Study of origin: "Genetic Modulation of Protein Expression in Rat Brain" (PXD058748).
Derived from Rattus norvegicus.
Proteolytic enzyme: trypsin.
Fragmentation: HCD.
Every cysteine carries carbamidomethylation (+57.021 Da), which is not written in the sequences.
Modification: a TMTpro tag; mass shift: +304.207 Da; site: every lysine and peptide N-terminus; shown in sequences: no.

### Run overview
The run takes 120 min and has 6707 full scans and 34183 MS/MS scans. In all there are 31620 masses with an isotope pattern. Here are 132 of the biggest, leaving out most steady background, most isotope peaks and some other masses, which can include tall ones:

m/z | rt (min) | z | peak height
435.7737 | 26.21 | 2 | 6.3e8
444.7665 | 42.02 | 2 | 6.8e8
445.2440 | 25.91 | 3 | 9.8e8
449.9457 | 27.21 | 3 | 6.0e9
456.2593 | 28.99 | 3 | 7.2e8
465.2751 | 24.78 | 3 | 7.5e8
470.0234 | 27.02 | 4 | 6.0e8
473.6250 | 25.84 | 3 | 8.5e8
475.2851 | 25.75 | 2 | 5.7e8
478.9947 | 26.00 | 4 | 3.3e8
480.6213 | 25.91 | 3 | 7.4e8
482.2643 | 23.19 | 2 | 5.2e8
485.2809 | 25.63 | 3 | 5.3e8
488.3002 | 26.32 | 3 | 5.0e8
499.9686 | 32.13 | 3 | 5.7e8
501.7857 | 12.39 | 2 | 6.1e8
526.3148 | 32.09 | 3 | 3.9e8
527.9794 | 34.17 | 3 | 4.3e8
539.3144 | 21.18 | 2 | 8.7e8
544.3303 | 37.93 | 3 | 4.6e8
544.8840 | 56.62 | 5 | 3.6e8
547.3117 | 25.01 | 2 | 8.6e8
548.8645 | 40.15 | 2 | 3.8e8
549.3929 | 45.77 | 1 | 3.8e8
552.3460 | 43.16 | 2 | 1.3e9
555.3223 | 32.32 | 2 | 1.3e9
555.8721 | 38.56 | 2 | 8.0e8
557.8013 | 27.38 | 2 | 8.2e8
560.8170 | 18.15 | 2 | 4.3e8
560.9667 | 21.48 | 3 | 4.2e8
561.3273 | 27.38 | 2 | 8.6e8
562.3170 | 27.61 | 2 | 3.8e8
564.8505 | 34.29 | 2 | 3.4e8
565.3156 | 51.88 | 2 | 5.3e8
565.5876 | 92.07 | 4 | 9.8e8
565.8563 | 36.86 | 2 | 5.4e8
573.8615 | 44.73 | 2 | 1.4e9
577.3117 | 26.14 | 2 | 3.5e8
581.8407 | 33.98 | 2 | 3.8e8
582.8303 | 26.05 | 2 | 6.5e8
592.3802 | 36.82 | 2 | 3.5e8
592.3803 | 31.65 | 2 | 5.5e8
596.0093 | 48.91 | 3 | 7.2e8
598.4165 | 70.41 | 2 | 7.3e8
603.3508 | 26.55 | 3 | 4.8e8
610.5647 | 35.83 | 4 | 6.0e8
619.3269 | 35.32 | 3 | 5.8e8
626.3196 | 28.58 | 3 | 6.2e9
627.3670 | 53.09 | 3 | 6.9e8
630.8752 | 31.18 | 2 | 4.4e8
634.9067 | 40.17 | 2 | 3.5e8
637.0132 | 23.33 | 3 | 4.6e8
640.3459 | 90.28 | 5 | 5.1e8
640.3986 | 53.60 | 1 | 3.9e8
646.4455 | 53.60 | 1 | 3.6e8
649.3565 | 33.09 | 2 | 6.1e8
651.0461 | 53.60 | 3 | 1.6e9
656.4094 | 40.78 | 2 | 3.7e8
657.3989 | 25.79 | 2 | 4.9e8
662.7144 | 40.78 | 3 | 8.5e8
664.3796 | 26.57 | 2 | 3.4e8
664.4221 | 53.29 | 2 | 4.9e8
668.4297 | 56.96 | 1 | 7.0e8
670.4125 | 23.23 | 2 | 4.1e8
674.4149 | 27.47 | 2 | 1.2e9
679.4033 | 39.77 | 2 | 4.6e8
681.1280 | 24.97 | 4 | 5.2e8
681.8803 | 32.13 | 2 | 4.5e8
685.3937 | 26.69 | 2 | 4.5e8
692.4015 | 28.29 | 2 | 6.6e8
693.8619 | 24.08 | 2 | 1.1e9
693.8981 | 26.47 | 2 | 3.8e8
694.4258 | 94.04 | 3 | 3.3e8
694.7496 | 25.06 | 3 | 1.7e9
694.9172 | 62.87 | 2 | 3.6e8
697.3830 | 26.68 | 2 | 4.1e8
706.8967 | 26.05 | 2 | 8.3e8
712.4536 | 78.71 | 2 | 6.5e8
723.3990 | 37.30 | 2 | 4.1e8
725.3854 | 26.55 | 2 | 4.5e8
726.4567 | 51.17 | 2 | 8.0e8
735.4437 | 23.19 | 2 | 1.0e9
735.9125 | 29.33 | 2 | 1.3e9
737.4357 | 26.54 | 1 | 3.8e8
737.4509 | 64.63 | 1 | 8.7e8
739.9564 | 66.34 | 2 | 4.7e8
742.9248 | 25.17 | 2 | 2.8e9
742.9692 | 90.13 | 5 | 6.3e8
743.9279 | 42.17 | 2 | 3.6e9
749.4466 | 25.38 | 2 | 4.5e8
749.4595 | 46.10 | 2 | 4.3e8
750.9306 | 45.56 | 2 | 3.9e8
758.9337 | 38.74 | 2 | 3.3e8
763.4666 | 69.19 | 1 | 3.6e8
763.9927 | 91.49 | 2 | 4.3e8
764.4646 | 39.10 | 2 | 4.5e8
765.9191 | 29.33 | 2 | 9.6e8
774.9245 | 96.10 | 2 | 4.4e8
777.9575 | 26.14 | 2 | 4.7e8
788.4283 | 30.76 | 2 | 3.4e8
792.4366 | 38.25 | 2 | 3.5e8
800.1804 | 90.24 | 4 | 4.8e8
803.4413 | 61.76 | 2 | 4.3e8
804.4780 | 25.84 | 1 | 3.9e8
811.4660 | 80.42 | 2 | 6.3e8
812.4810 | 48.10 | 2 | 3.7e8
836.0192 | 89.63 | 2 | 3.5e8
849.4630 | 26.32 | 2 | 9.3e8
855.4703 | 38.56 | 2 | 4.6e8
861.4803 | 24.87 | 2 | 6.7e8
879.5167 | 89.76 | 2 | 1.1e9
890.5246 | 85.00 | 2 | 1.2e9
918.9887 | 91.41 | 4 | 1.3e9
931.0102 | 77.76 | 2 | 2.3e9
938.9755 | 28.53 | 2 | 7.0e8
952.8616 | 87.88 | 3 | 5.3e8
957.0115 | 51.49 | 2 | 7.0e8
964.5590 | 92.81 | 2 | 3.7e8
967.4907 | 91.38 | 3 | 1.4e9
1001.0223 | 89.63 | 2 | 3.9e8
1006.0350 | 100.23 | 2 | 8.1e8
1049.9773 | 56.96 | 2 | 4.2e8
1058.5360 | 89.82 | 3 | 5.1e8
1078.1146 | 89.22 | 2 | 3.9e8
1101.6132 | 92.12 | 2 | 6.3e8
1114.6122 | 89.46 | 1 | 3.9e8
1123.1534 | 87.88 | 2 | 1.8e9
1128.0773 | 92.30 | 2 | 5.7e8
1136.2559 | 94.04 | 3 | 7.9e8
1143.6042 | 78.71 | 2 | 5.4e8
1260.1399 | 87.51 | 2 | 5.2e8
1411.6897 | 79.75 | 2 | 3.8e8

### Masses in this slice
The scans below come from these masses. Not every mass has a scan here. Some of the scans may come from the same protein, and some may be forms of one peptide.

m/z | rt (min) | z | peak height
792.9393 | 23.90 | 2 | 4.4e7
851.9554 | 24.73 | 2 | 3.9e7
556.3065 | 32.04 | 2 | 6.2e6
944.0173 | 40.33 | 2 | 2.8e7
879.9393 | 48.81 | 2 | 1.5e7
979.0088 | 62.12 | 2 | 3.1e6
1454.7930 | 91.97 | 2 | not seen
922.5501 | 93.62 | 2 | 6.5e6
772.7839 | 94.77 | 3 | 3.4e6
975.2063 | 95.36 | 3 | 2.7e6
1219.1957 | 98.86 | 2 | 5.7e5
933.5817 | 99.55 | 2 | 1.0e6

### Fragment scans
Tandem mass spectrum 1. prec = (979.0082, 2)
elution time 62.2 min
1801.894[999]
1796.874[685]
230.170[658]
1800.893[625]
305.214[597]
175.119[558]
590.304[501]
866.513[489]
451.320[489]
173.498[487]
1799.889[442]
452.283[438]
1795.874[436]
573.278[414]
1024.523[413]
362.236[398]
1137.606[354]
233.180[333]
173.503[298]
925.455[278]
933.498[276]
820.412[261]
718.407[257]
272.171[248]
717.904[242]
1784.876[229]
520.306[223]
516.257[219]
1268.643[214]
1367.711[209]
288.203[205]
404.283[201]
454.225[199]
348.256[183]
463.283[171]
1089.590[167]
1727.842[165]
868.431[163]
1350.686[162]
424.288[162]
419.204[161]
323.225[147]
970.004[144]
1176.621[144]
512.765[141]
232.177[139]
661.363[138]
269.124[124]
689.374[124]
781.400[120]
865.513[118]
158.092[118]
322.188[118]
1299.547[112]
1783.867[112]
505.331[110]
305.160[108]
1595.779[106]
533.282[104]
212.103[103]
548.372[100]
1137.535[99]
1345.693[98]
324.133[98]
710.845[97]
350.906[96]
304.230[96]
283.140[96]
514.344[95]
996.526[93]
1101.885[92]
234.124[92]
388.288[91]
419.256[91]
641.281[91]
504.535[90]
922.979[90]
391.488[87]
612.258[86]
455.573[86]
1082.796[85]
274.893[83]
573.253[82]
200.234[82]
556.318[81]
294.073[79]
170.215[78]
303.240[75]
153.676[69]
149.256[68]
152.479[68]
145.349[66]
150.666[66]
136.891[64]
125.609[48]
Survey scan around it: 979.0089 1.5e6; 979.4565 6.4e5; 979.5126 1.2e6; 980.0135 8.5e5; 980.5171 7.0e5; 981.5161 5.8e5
Proposed sequence: GTGSSSSGVLMVGPNFR (99%)
Fragment matches:
| m/z | ion |
|---|---|
| 158.092 | y1-NH3 |
| 175.119 | y1 |
| 269.124 | int(GPN) |
| 305.160 | y2-NH3 |
| 305.214 | intact tag |
| 322.188 | y2 |
| 362.236 | b1 |
| 419.204 | y3-NH3 |
| 463.283 | b2 |
| 516.257 | y4-NH3 |
| 520.306 | b3 |
| 533.282 | y4 |
| 573.278 | y5-NH3 |
| 590.304 | y5 |
| 689.374 | y6 |
| 710.845 | y14-NH3^2 |
| 781.400 | b6 |
| 820.412 | y7 |
| 868.431 | b7 |
| 925.455 | b8 |
| 933.498 | y8 |
| 970.004 | p-H2O^2 |
| 996.526 | a9 |
| 1024.523 | b9 |
| 1089.590 | y10 |
| 1137.606 | b10 |
| 1176.621 | y11 |
| 1268.643 | b11 |
| 1350.686 | y13 |
| 1367.711 | b12 |
| 1595.779 | y16 |

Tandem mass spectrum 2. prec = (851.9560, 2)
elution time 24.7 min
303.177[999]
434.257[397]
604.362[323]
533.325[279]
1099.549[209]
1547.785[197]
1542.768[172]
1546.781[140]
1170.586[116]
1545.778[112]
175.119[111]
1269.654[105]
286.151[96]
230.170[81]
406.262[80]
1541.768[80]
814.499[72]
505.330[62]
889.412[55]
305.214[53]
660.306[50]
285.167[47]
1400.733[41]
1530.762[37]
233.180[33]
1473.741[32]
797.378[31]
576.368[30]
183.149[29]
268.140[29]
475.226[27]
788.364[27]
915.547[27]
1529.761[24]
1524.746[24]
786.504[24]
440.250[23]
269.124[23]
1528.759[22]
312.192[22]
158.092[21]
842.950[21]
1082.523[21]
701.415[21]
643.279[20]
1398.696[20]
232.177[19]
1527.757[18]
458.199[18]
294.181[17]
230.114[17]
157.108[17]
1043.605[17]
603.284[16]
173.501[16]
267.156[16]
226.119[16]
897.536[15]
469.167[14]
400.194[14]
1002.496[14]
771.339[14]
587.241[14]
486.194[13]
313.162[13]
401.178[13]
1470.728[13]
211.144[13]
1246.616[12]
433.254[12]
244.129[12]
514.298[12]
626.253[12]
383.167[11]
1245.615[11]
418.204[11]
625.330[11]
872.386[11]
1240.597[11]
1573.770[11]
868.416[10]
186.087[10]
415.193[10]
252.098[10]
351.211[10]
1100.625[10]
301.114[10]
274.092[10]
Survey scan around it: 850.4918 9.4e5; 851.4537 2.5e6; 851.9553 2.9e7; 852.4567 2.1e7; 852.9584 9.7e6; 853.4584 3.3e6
Proposed sequence: EVAPITQGQGDQR (99%)
Fragment matches:
| m/z | ion |
|---|---|
| 157.108 | y1-H2O |
| 158.092 | y1-NH3 |
| 175.119 | y1 |
| 183.149 | int(PI-CO) |
| 186.087 | int(QG) |
| 211.144 | int(PI) |
| 230.114 | int(TQ) |
| 285.167 | y2-H2O |
| 286.151 | y2-NH3 |
| 294.181 | int(PIT-H2O) |
| 301.114 | int(QGD) |
| 303.177 | y2 |
| 305.214 | intact tag |
| 312.192 | int(PIT) |
| 400.194 | y3-H2O |
| 401.178 | y3-NH3 |
| 406.262 | a1 |
| 415.193 | int(TQGQ) |
| 418.204 | y3 |
| 434.257 | b1 |
| 440.250 | int(PITQ) |
| 458.199 | y4-NH3 |
| 475.226 | y4 |
| 505.330 | a2 |
| 533.325 | b2 |
| 576.368 | a3 |
| 603.284 | y5 |
| 604.362 | b3 |
| 625.330 | int(PITQGQ) |
| 643.279 | y6-NH3 |
| 660.306 | y6 |
| 701.415 | b4 |
| 771.339 | y7-NH3 |
| 786.504 | a5 |
| 788.364 | y7 |
| 814.499 | b5 |
| 842.950 | p-H2O^2 |
| 872.386 | y8-NH3 |
| 889.412 | y8 |
| 897.536 | b6-H2O |
| 915.547 | b6 |
| 1002.496 | y9 |
| 1043.605 | b7 |
| 1082.523 | y10-NH3 |
| 1099.549 | y10 |
| 1100.625 | b8 |
| 1170.586 | y11 |
| 1269.654 | y12 |
| 1400.733 | b11 |

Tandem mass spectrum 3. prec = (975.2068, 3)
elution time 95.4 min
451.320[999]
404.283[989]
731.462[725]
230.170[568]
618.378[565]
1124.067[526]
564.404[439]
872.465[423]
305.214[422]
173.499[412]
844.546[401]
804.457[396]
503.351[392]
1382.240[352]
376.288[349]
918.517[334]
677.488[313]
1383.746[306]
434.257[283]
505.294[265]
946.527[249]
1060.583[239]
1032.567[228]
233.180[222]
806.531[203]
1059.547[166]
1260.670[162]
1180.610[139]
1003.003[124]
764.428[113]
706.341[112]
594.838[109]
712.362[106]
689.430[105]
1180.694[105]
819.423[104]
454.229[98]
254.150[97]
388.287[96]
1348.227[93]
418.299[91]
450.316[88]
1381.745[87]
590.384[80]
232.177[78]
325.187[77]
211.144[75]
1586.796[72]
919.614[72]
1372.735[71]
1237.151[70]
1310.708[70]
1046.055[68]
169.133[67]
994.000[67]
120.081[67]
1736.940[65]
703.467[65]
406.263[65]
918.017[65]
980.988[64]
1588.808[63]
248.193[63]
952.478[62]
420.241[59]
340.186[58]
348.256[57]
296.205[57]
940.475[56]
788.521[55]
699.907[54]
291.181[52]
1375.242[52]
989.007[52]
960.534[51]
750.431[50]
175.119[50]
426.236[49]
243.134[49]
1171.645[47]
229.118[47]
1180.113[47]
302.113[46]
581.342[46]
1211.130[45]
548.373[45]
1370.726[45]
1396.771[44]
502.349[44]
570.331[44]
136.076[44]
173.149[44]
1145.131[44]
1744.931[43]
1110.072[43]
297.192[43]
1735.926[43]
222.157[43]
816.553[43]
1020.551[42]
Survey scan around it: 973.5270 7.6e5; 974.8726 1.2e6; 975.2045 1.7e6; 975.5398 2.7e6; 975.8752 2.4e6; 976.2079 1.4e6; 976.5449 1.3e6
Proposed sequence: VVWDLDRPLETDCTLELLK (99%)
Fragment matches:
| m/z | ion |
|---|---|
| 211.144 | int(PL) |
| 229.118 | int(DL) |
| 243.134 | int(LE) |
| 302.113 | int(WD) |
| 305.214 | intact tag |
| 340.186 | int(PLE) |
| 376.288 | a1 |
| 404.283 | b1 |
| 451.320 | y1 |
| 503.351 | b2 |
| 564.404 | y2 |
| 594.838 | b7^2 |
| 677.488 | y3 |
| 689.430 | b3 |
| 699.907 | b9^2 |
| 764.428 | b10^2 |
| 788.521 | y4-H2O |
| 804.457 | b4 |
| 806.531 | y4 |
| 872.465 | b12^2 |
| 919.614 | y5 |
| 946.527 | y13^2 |
| 952.478 | b13^2 |
| 994.000 | b14-H2O^2 |
| 1003.003 | b14^2 |
| 1032.567 | b6 |
| 1059.547 | b15^2 |
| 1060.583 | y15^2 |
| 1124.067 | b16^2 |
| 1171.645 | b7-NH3 |
| 1180.610 | b17^2 |
| 1180.694 | y7 |
| 1211.130 | y17^2 |
| 1237.151 | b18^2 |
| 1260.670 | y18^2 |
| 1396.771 | y9 |

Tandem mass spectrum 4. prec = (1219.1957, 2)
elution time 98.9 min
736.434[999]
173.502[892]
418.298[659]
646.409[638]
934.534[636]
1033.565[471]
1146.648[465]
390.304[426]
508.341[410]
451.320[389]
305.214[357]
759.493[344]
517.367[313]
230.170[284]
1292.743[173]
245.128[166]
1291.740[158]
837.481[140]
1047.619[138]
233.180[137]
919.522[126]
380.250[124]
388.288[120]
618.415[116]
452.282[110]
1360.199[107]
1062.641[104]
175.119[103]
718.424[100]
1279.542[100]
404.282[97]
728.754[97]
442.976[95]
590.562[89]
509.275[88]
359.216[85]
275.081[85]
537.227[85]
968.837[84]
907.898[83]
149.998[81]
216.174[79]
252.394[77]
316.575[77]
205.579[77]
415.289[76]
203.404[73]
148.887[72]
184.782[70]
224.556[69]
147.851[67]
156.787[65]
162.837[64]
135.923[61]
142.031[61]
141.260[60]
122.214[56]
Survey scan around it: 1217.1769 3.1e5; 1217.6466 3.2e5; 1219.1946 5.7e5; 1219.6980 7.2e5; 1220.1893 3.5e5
Proposed sequence: LVELCNLPFLPTPMGK (99%)
Fragment matches:
| m/z | ion |
|---|---|
| 245.128 | int(PF) |
| 275.081 | int(CN) |
| 305.214 | intact tag |
| 390.304 | a1 |
| 418.298 | b1 |
| 451.320 | y1 |
| 508.341 | y2 |
| 517.367 | b2 |
| 618.415 | a3 |
| 646.409 | b3 |
| 718.424 | y4-H2O |
| 736.434 | y4 |
| 759.493 | b4 |
| 837.481 | y5 |
| 919.522 | b5 |
| 934.534 | y6 |
| 1033.565 | b6 |
| 1047.619 | y7 |
| 1146.648 | b7 |
| 1291.740 | y9 |
| 1292.743 | y9 13C |

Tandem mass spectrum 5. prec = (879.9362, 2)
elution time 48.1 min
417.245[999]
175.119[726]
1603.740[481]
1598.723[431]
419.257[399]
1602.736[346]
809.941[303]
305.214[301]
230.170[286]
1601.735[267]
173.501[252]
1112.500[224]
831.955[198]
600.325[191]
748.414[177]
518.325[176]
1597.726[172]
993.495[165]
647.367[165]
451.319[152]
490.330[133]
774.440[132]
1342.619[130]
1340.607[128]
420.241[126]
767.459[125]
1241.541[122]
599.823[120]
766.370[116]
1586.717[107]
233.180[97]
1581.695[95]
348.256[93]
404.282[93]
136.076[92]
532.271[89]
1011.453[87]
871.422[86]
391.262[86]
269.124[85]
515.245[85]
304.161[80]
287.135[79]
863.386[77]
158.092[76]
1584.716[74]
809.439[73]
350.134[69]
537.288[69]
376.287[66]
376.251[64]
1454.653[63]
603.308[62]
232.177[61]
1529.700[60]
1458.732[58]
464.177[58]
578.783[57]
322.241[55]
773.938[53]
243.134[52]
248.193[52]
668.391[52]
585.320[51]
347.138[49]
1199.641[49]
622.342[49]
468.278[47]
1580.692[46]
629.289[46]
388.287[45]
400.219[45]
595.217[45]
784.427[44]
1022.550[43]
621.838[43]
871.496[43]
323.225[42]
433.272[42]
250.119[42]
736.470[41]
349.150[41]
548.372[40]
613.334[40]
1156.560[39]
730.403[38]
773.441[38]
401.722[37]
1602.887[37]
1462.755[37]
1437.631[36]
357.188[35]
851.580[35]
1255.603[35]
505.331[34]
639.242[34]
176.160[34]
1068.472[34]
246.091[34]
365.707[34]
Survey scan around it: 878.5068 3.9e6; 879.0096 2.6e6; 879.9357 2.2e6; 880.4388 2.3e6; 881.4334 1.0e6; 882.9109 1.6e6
Proposed sequence: NVETMNYADIER (99%)
Fragment matches:
| m/z | ion |
|---|---|
| 136.076 | imm. Y |
| 158.092 | y1-NH3 |
| 175.119 | y1 |
| 243.134 | int(IE) |
| 246.091 | int(MN) |
| 287.135 | y2-NH3 |
| 304.161 | y2 |
| 305.214 | intact tag |
| 347.138 | int(TMN) |
| 349.150 | int(NYA) |
| 350.134 | int(YAD) |
| 391.262 | a1 |
| 400.219 | y3-NH3 |
| 417.245 | y3 |
| 419.257 | b1 |
| 464.177 | int(NYAD) |
| 490.330 | a2 |
| 515.245 | y4-NH3 |
| 518.325 | b2 |
| 532.271 | y4 |
| 603.308 | y5 |
| 647.367 | b3 |
| 730.403 | b4-H2O |
| 748.414 | b4 |
| 766.370 | y6 |
| 863.386 | y7-NH3 |
| 871.422 | p-NH3^2 |
| 993.495 | b6 |
| 1011.453 | y8 |
| 1112.500 | y9 |
| 1156.560 | b7 |
| 1241.541 | y10 |
| 1340.607 | y11 |
| 1342.619 | b9 |

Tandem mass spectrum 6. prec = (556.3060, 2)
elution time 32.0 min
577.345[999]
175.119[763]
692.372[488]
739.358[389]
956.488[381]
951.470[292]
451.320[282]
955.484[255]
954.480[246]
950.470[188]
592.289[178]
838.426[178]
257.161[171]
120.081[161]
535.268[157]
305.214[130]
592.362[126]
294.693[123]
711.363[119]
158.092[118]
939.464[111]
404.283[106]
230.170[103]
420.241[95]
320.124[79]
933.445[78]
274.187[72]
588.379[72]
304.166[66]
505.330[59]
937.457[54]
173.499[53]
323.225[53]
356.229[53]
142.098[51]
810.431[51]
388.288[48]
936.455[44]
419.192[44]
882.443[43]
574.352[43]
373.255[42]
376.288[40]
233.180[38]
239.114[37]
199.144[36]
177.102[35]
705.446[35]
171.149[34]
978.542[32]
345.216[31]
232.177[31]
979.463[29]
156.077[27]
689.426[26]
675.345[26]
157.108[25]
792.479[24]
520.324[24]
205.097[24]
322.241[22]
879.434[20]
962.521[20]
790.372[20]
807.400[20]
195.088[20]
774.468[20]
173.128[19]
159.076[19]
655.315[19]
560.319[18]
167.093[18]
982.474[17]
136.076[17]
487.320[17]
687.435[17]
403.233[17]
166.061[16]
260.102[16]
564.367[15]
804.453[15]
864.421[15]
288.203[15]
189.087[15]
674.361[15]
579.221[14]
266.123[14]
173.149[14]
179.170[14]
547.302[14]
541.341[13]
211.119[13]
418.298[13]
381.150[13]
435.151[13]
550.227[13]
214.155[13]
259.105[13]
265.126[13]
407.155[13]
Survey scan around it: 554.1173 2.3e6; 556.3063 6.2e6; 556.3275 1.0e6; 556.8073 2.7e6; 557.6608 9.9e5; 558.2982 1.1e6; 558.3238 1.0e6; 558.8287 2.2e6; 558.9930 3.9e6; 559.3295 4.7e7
Proposed sequence: DDGFVVR (99%)
Fragment matches:
| m/z | ion |
|---|---|
| 120.081 | imm. F |
| 157.108 | y1-H2O |
| 158.092 | y1-NH3 |
| 171.149 | int(VV-CO) |
| 175.119 | y1 |
| 177.102 | int(GF-CO) |
| 199.144 | int(VV) |
| 205.097 | int(GF) |
| 257.161 | y2-NH3 |
| 274.187 | y2 |
| 304.166 | int(GFV) |
| 305.214 | intact tag |
| 320.124 | int(DGF) |
| 356.229 | y3-NH3 |
| 373.255 | y3 |
| 403.233 | int(GFVV) |
| 419.192 | int(DGFV) |
| 420.241 | b1 |
| 520.324 | y4 |
| 535.268 | b2 |
| 547.302 | p-H2O^2 |
| 560.319 | y5-NH3 |
| 577.345 | y5 |
| 592.289 | b3 |
| 674.361 | y6-H2O |
| 675.345 | y6-NH3 |
| 692.372 | y6 |
| 711.363 | a4 |
| 739.358 | b4 |
| 810.431 | a5 |
| 838.426 | b5 |

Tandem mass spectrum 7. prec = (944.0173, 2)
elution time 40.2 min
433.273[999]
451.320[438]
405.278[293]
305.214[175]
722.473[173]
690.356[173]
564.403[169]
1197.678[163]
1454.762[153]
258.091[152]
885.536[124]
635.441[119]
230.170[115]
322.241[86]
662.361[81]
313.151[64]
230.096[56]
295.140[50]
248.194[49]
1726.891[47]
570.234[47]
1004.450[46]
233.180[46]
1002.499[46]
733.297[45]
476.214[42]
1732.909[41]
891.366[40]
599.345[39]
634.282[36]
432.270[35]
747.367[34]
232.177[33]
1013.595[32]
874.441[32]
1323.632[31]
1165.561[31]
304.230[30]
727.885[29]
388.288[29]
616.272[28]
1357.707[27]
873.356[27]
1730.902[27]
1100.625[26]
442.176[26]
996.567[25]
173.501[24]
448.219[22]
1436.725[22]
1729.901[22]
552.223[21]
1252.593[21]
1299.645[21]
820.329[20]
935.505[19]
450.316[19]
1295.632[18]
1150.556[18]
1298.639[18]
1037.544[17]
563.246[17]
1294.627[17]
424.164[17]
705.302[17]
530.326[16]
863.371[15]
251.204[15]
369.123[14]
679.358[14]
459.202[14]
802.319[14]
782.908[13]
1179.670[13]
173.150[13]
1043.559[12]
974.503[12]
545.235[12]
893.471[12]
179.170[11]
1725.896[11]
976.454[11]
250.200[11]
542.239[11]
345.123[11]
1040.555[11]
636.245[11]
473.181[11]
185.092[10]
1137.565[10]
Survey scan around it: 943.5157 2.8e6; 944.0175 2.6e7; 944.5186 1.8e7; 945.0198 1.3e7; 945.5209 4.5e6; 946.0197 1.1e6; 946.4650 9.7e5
Proposed sequence: QPCPSQYSAIK (99%)
Fragment matches:
| m/z | ion |
|---|---|
| 185.092 | int(PS) |
| 230.096 | int(PC-CO) |
| 258.091 | int(PC) |
| 295.140 | int(PSQ-H2O) |
| 305.214 | intact tag |
| 313.151 | int(PSQ) |
| 345.123 | int(CPS) |
| 405.278 | a1 |
| 433.273 | b1 |
| 442.176 | int(PCPS) |
| 451.320 | y1 |
| 473.181 | int(CPSQ) |
| 476.214 | int(PSQY) |
| 530.326 | b2 |
| 563.246 | int(PSQYS) |
| 564.403 | y2 |
| 570.234 | int(PCPSQ) |
| 599.345 | y8^2 |
| 634.282 | int(PSQYSA) |
| 635.441 | y3 |
| 662.361 | a3 |
| 679.358 | y9^2 |
| 690.356 | b3 |
| 722.473 | y4 |
| 727.885 | y10^2 |
| 733.297 | int(PCPSQY) |
| 874.441 | b5 |
| 885.536 | y5 |
| 935.505 | p-NH3^2 |
| 974.503 | a6 |
| 996.567 | y6-NH3 |
| 1002.499 | b6 |
| 1013.595 | y6 |
| 1100.625 | y7 |
| 1137.565 | a7 |
| 1165.561 | b7 |
| 1179.670 | y8-H2O |
| 1197.678 | y8 |
| 1252.593 | b8 |
| 1295.632 | a9 |
| 1323.632 | b9 |
| 1357.707 | y9 |
| 1436.725 | b10 |
| 1454.762 | y10 |

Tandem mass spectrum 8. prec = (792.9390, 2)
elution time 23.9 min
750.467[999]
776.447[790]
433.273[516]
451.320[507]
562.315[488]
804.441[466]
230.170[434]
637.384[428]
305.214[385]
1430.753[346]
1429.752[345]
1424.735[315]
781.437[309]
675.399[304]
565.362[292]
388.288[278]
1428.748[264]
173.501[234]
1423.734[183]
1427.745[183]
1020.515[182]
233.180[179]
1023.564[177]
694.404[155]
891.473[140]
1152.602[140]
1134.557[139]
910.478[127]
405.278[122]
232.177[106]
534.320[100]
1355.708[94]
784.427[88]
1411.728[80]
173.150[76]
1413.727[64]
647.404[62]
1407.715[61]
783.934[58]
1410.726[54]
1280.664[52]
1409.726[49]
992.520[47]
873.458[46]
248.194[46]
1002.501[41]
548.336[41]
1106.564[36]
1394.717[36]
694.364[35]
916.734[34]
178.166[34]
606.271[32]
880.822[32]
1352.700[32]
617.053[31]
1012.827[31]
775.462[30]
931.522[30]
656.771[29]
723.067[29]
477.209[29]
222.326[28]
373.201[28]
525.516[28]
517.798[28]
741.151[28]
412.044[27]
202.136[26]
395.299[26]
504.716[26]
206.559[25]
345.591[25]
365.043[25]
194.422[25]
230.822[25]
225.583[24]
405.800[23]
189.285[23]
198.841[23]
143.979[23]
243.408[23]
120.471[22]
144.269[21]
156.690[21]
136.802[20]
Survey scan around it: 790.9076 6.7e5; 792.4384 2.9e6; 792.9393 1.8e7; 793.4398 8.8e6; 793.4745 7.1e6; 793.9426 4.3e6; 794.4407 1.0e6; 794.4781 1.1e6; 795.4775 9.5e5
Proposed sequence: QELESENK (99%)
Fragment matches:
| m/z | ion |
|---|---|
| 305.214 | intact tag |
| 405.278 | a1 |
| 433.273 | b1 |
| 451.320 | y1 |
| 534.320 | a2 |
| 548.336 | y2-NH3 |
| 562.315 | b2 |
| 565.362 | y2 |
| 647.404 | a3 |
| 675.399 | b3 |
| 694.404 | y3 |
| 776.447 | a4 |
| 781.437 | y4 |
| 783.934 | p-H2O^2 |
| 784.427 | p-NH3^2 |
| 804.441 | b4 |
| 873.458 | b5-H2O |
| 891.473 | b5 |
| 910.478 | y5 |
| 992.520 | a6 |
| 1002.501 | b6-H2O |
| 1020.515 | b6 |
| 1023.564 | y6 |
| 1106.564 | a7 |
| 1134.557 | b7 |
| 1152.602 | y7 |

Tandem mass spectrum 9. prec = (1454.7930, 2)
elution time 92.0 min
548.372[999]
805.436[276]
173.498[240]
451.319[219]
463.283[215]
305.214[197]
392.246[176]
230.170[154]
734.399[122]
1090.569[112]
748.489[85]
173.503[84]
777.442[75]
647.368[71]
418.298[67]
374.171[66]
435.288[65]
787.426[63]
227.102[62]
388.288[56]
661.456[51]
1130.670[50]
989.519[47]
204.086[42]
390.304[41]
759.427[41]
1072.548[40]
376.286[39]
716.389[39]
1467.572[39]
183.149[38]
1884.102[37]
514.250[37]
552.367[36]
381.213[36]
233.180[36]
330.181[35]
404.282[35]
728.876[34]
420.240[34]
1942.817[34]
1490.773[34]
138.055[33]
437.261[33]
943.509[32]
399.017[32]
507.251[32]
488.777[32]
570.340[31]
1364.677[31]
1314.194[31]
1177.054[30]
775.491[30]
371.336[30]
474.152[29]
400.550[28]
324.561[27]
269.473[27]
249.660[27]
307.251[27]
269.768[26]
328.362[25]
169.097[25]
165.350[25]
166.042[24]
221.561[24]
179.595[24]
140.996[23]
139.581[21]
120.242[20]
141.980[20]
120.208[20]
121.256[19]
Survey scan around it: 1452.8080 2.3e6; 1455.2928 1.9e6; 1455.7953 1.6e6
Proposed sequence: SAPSSAPSTPLSTDAPEFLSIPK (99%)
Fragment matches:
| m/z | ion |
|---|---|
| 169.097 | int(AP) |
| 227.102 | int(PE) |
| 305.214 | intact tag |
| 374.171 | int(PEF) |
| 392.246 | b1 |
| 435.288 | a2 |
| 451.319 | y1 |
| 463.283 | b2 |
| 514.250 | int(PLSTD) |
| 548.372 | y2 |
| 647.368 | b4 |
| 661.456 | y3 |
| 716.389 | b5-H2O |
| 734.399 | b5 |
| 748.489 | y4 |
| 777.442 | a6 |
| 787.426 | b6-H2O |
| 805.436 | b6 |
| 989.519 | b8 |
| 1072.548 | b9-H2O |
| 1090.569 | b9 |

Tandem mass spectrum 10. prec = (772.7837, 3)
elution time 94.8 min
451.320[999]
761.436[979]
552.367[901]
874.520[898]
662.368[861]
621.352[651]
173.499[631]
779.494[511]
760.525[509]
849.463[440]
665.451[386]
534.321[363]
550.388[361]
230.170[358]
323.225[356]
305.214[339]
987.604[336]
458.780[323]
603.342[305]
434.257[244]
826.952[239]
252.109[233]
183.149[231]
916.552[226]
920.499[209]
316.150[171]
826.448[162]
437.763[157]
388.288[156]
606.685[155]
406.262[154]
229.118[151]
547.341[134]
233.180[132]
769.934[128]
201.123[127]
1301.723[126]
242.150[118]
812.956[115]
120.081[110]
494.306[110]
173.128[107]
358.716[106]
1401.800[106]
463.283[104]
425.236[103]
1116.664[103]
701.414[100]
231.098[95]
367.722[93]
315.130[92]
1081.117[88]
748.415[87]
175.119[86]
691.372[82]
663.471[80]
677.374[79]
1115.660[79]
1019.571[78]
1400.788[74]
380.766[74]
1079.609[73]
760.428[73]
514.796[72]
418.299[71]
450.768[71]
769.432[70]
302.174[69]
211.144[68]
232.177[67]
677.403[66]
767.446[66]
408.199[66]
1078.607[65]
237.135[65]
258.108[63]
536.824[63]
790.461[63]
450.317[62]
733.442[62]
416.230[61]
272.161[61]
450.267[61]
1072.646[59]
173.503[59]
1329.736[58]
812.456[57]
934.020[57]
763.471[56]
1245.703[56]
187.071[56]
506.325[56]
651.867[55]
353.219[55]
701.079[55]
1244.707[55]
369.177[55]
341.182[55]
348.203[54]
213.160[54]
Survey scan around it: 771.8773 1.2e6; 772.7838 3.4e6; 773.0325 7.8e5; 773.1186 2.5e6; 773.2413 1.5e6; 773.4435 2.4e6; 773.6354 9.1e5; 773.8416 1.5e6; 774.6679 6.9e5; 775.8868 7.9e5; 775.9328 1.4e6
Proposed sequence: ELDVIIQEGVHNITK (99%)
Fragment matches:
| m/z | ion |
|---|---|
| 187.071 | int(EG) |
| 201.123 | int(LD-CO) |
| 213.160 | int(VI) |
| 229.118 | int(LD) |
| 237.135 | int(VH) |
| 242.150 | int(IQ) |
| 252.109 | int(HN) |
| 258.108 | int(QE) |
| 305.214 | intact tag |
| 315.130 | int(QEG) |
| 406.262 | a1 |
| 408.199 | int(GVHN) |
| 434.257 | b1 |
| 450.267 | y5-NH3^2 |
| 451.320 | y1 |
| 458.780 | y5^2 |
| 536.824 | y7^2 |
| 547.341 | b2 |
| 552.367 | y2 |
| 662.368 | b3 |
| 665.451 | y3 |
| 733.442 | a4 |
| 760.428 | b11-H2O^2 |
| 761.436 | b4 |
| 769.432 | b11^2 |
| 769.934 | b11^2 13C |
| 779.494 | y4 |
| 826.448 | b12^2 |
| 826.952 | b12^2 13C |
| 874.520 | b5 |
| 916.552 | y5 |
| 987.604 | b6 |
| 1072.646 | y7 |
| 1115.660 | b7 |
| 1116.664 | b7 13C |
| 1244.707 | b8 |
| 1245.703 | b8 13C |
| 1301.723 | b9 |
| 1329.736 | y9 |
| 1400.788 | b10 |
| 1401.800 | b10 13C |

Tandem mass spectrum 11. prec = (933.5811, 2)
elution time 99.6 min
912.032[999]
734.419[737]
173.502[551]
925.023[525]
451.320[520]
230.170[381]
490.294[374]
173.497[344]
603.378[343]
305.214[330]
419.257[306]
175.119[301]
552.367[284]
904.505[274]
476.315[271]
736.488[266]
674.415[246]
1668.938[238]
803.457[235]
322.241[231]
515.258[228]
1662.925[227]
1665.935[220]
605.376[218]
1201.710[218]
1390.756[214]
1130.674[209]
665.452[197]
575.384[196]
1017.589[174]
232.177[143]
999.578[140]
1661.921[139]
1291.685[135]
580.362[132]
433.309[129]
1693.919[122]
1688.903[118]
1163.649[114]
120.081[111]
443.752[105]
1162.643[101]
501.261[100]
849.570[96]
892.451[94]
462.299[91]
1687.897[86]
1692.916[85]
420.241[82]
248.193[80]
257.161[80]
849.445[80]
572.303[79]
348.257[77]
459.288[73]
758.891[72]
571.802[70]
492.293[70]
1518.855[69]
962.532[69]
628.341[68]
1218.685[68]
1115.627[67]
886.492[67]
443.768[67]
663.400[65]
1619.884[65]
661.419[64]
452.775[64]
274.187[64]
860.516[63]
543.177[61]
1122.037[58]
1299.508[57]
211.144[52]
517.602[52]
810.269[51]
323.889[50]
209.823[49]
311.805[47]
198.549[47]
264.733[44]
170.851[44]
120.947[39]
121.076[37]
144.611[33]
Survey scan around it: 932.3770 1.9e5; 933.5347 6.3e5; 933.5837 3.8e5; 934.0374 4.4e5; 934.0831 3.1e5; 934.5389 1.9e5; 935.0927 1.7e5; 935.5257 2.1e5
Proposed sequence: NAIAETIIALTK (99%)
Fragment matches:
| m/z | ion |
|---|---|
| 305.214 | intact tag |
| 419.257 | b1 |
| 433.309 | y1-H2O |
| 451.320 | y1 |
| 462.299 | a2 |
| 490.294 | b2 |
| 552.367 | y2 |
| 575.384 | a3 |
| 603.378 | b3 |
| 665.452 | y3 |
| 674.415 | b4 |
| 736.488 | y4 |
| 803.457 | b5 |
| 849.570 | y5 |
| 886.492 | b6-H2O |
| 904.505 | b6 |
| 999.578 | b7-H2O |
| 1017.589 | b7 |
| 1130.674 | b8 |
| 1201.710 | b9 |

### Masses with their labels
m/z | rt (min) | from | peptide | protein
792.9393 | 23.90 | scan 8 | QELESENK | Myo5a (or a close relative)
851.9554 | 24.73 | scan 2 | EVAPITQGQGDQR | Plxna1
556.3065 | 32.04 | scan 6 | DDGFVVR | Mycbp2
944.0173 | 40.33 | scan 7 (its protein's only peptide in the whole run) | QPCPSQYSAIK | Bpnt1 (rests on one peptide)
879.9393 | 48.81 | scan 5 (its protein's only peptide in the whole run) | NVETMNYADIER | Dlst (rests on one peptide)
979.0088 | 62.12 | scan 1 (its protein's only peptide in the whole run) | GTGSSSSGVLMVGPNFR | Csnk1g3 (rests on one peptide)
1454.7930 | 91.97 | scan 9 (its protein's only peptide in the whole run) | SAPSSAPSTPLSTDAPEFLSIPK | Pitpnc1 (rests on one peptide)
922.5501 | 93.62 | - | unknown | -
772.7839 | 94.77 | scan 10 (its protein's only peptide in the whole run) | ELDVIIQEGVHNITK | Supv3l1 (rests on one peptide)
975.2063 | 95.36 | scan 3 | VVWDLDRPLETDCTLELLK | Tars1
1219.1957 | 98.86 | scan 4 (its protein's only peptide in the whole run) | LVELCNLPFLPTPMGK | Hacl1 (rests on one peptide)
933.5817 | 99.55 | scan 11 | NAIAETIIALTK | Mycbp2

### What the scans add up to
- Scans 6 and 11: 2 peptides of RCR-type E3 ubiquitin transferase (Mycbp2, A0A8I6A2N3). These scans cover residues 593-599 and 4384-4395 of its 4865 residues.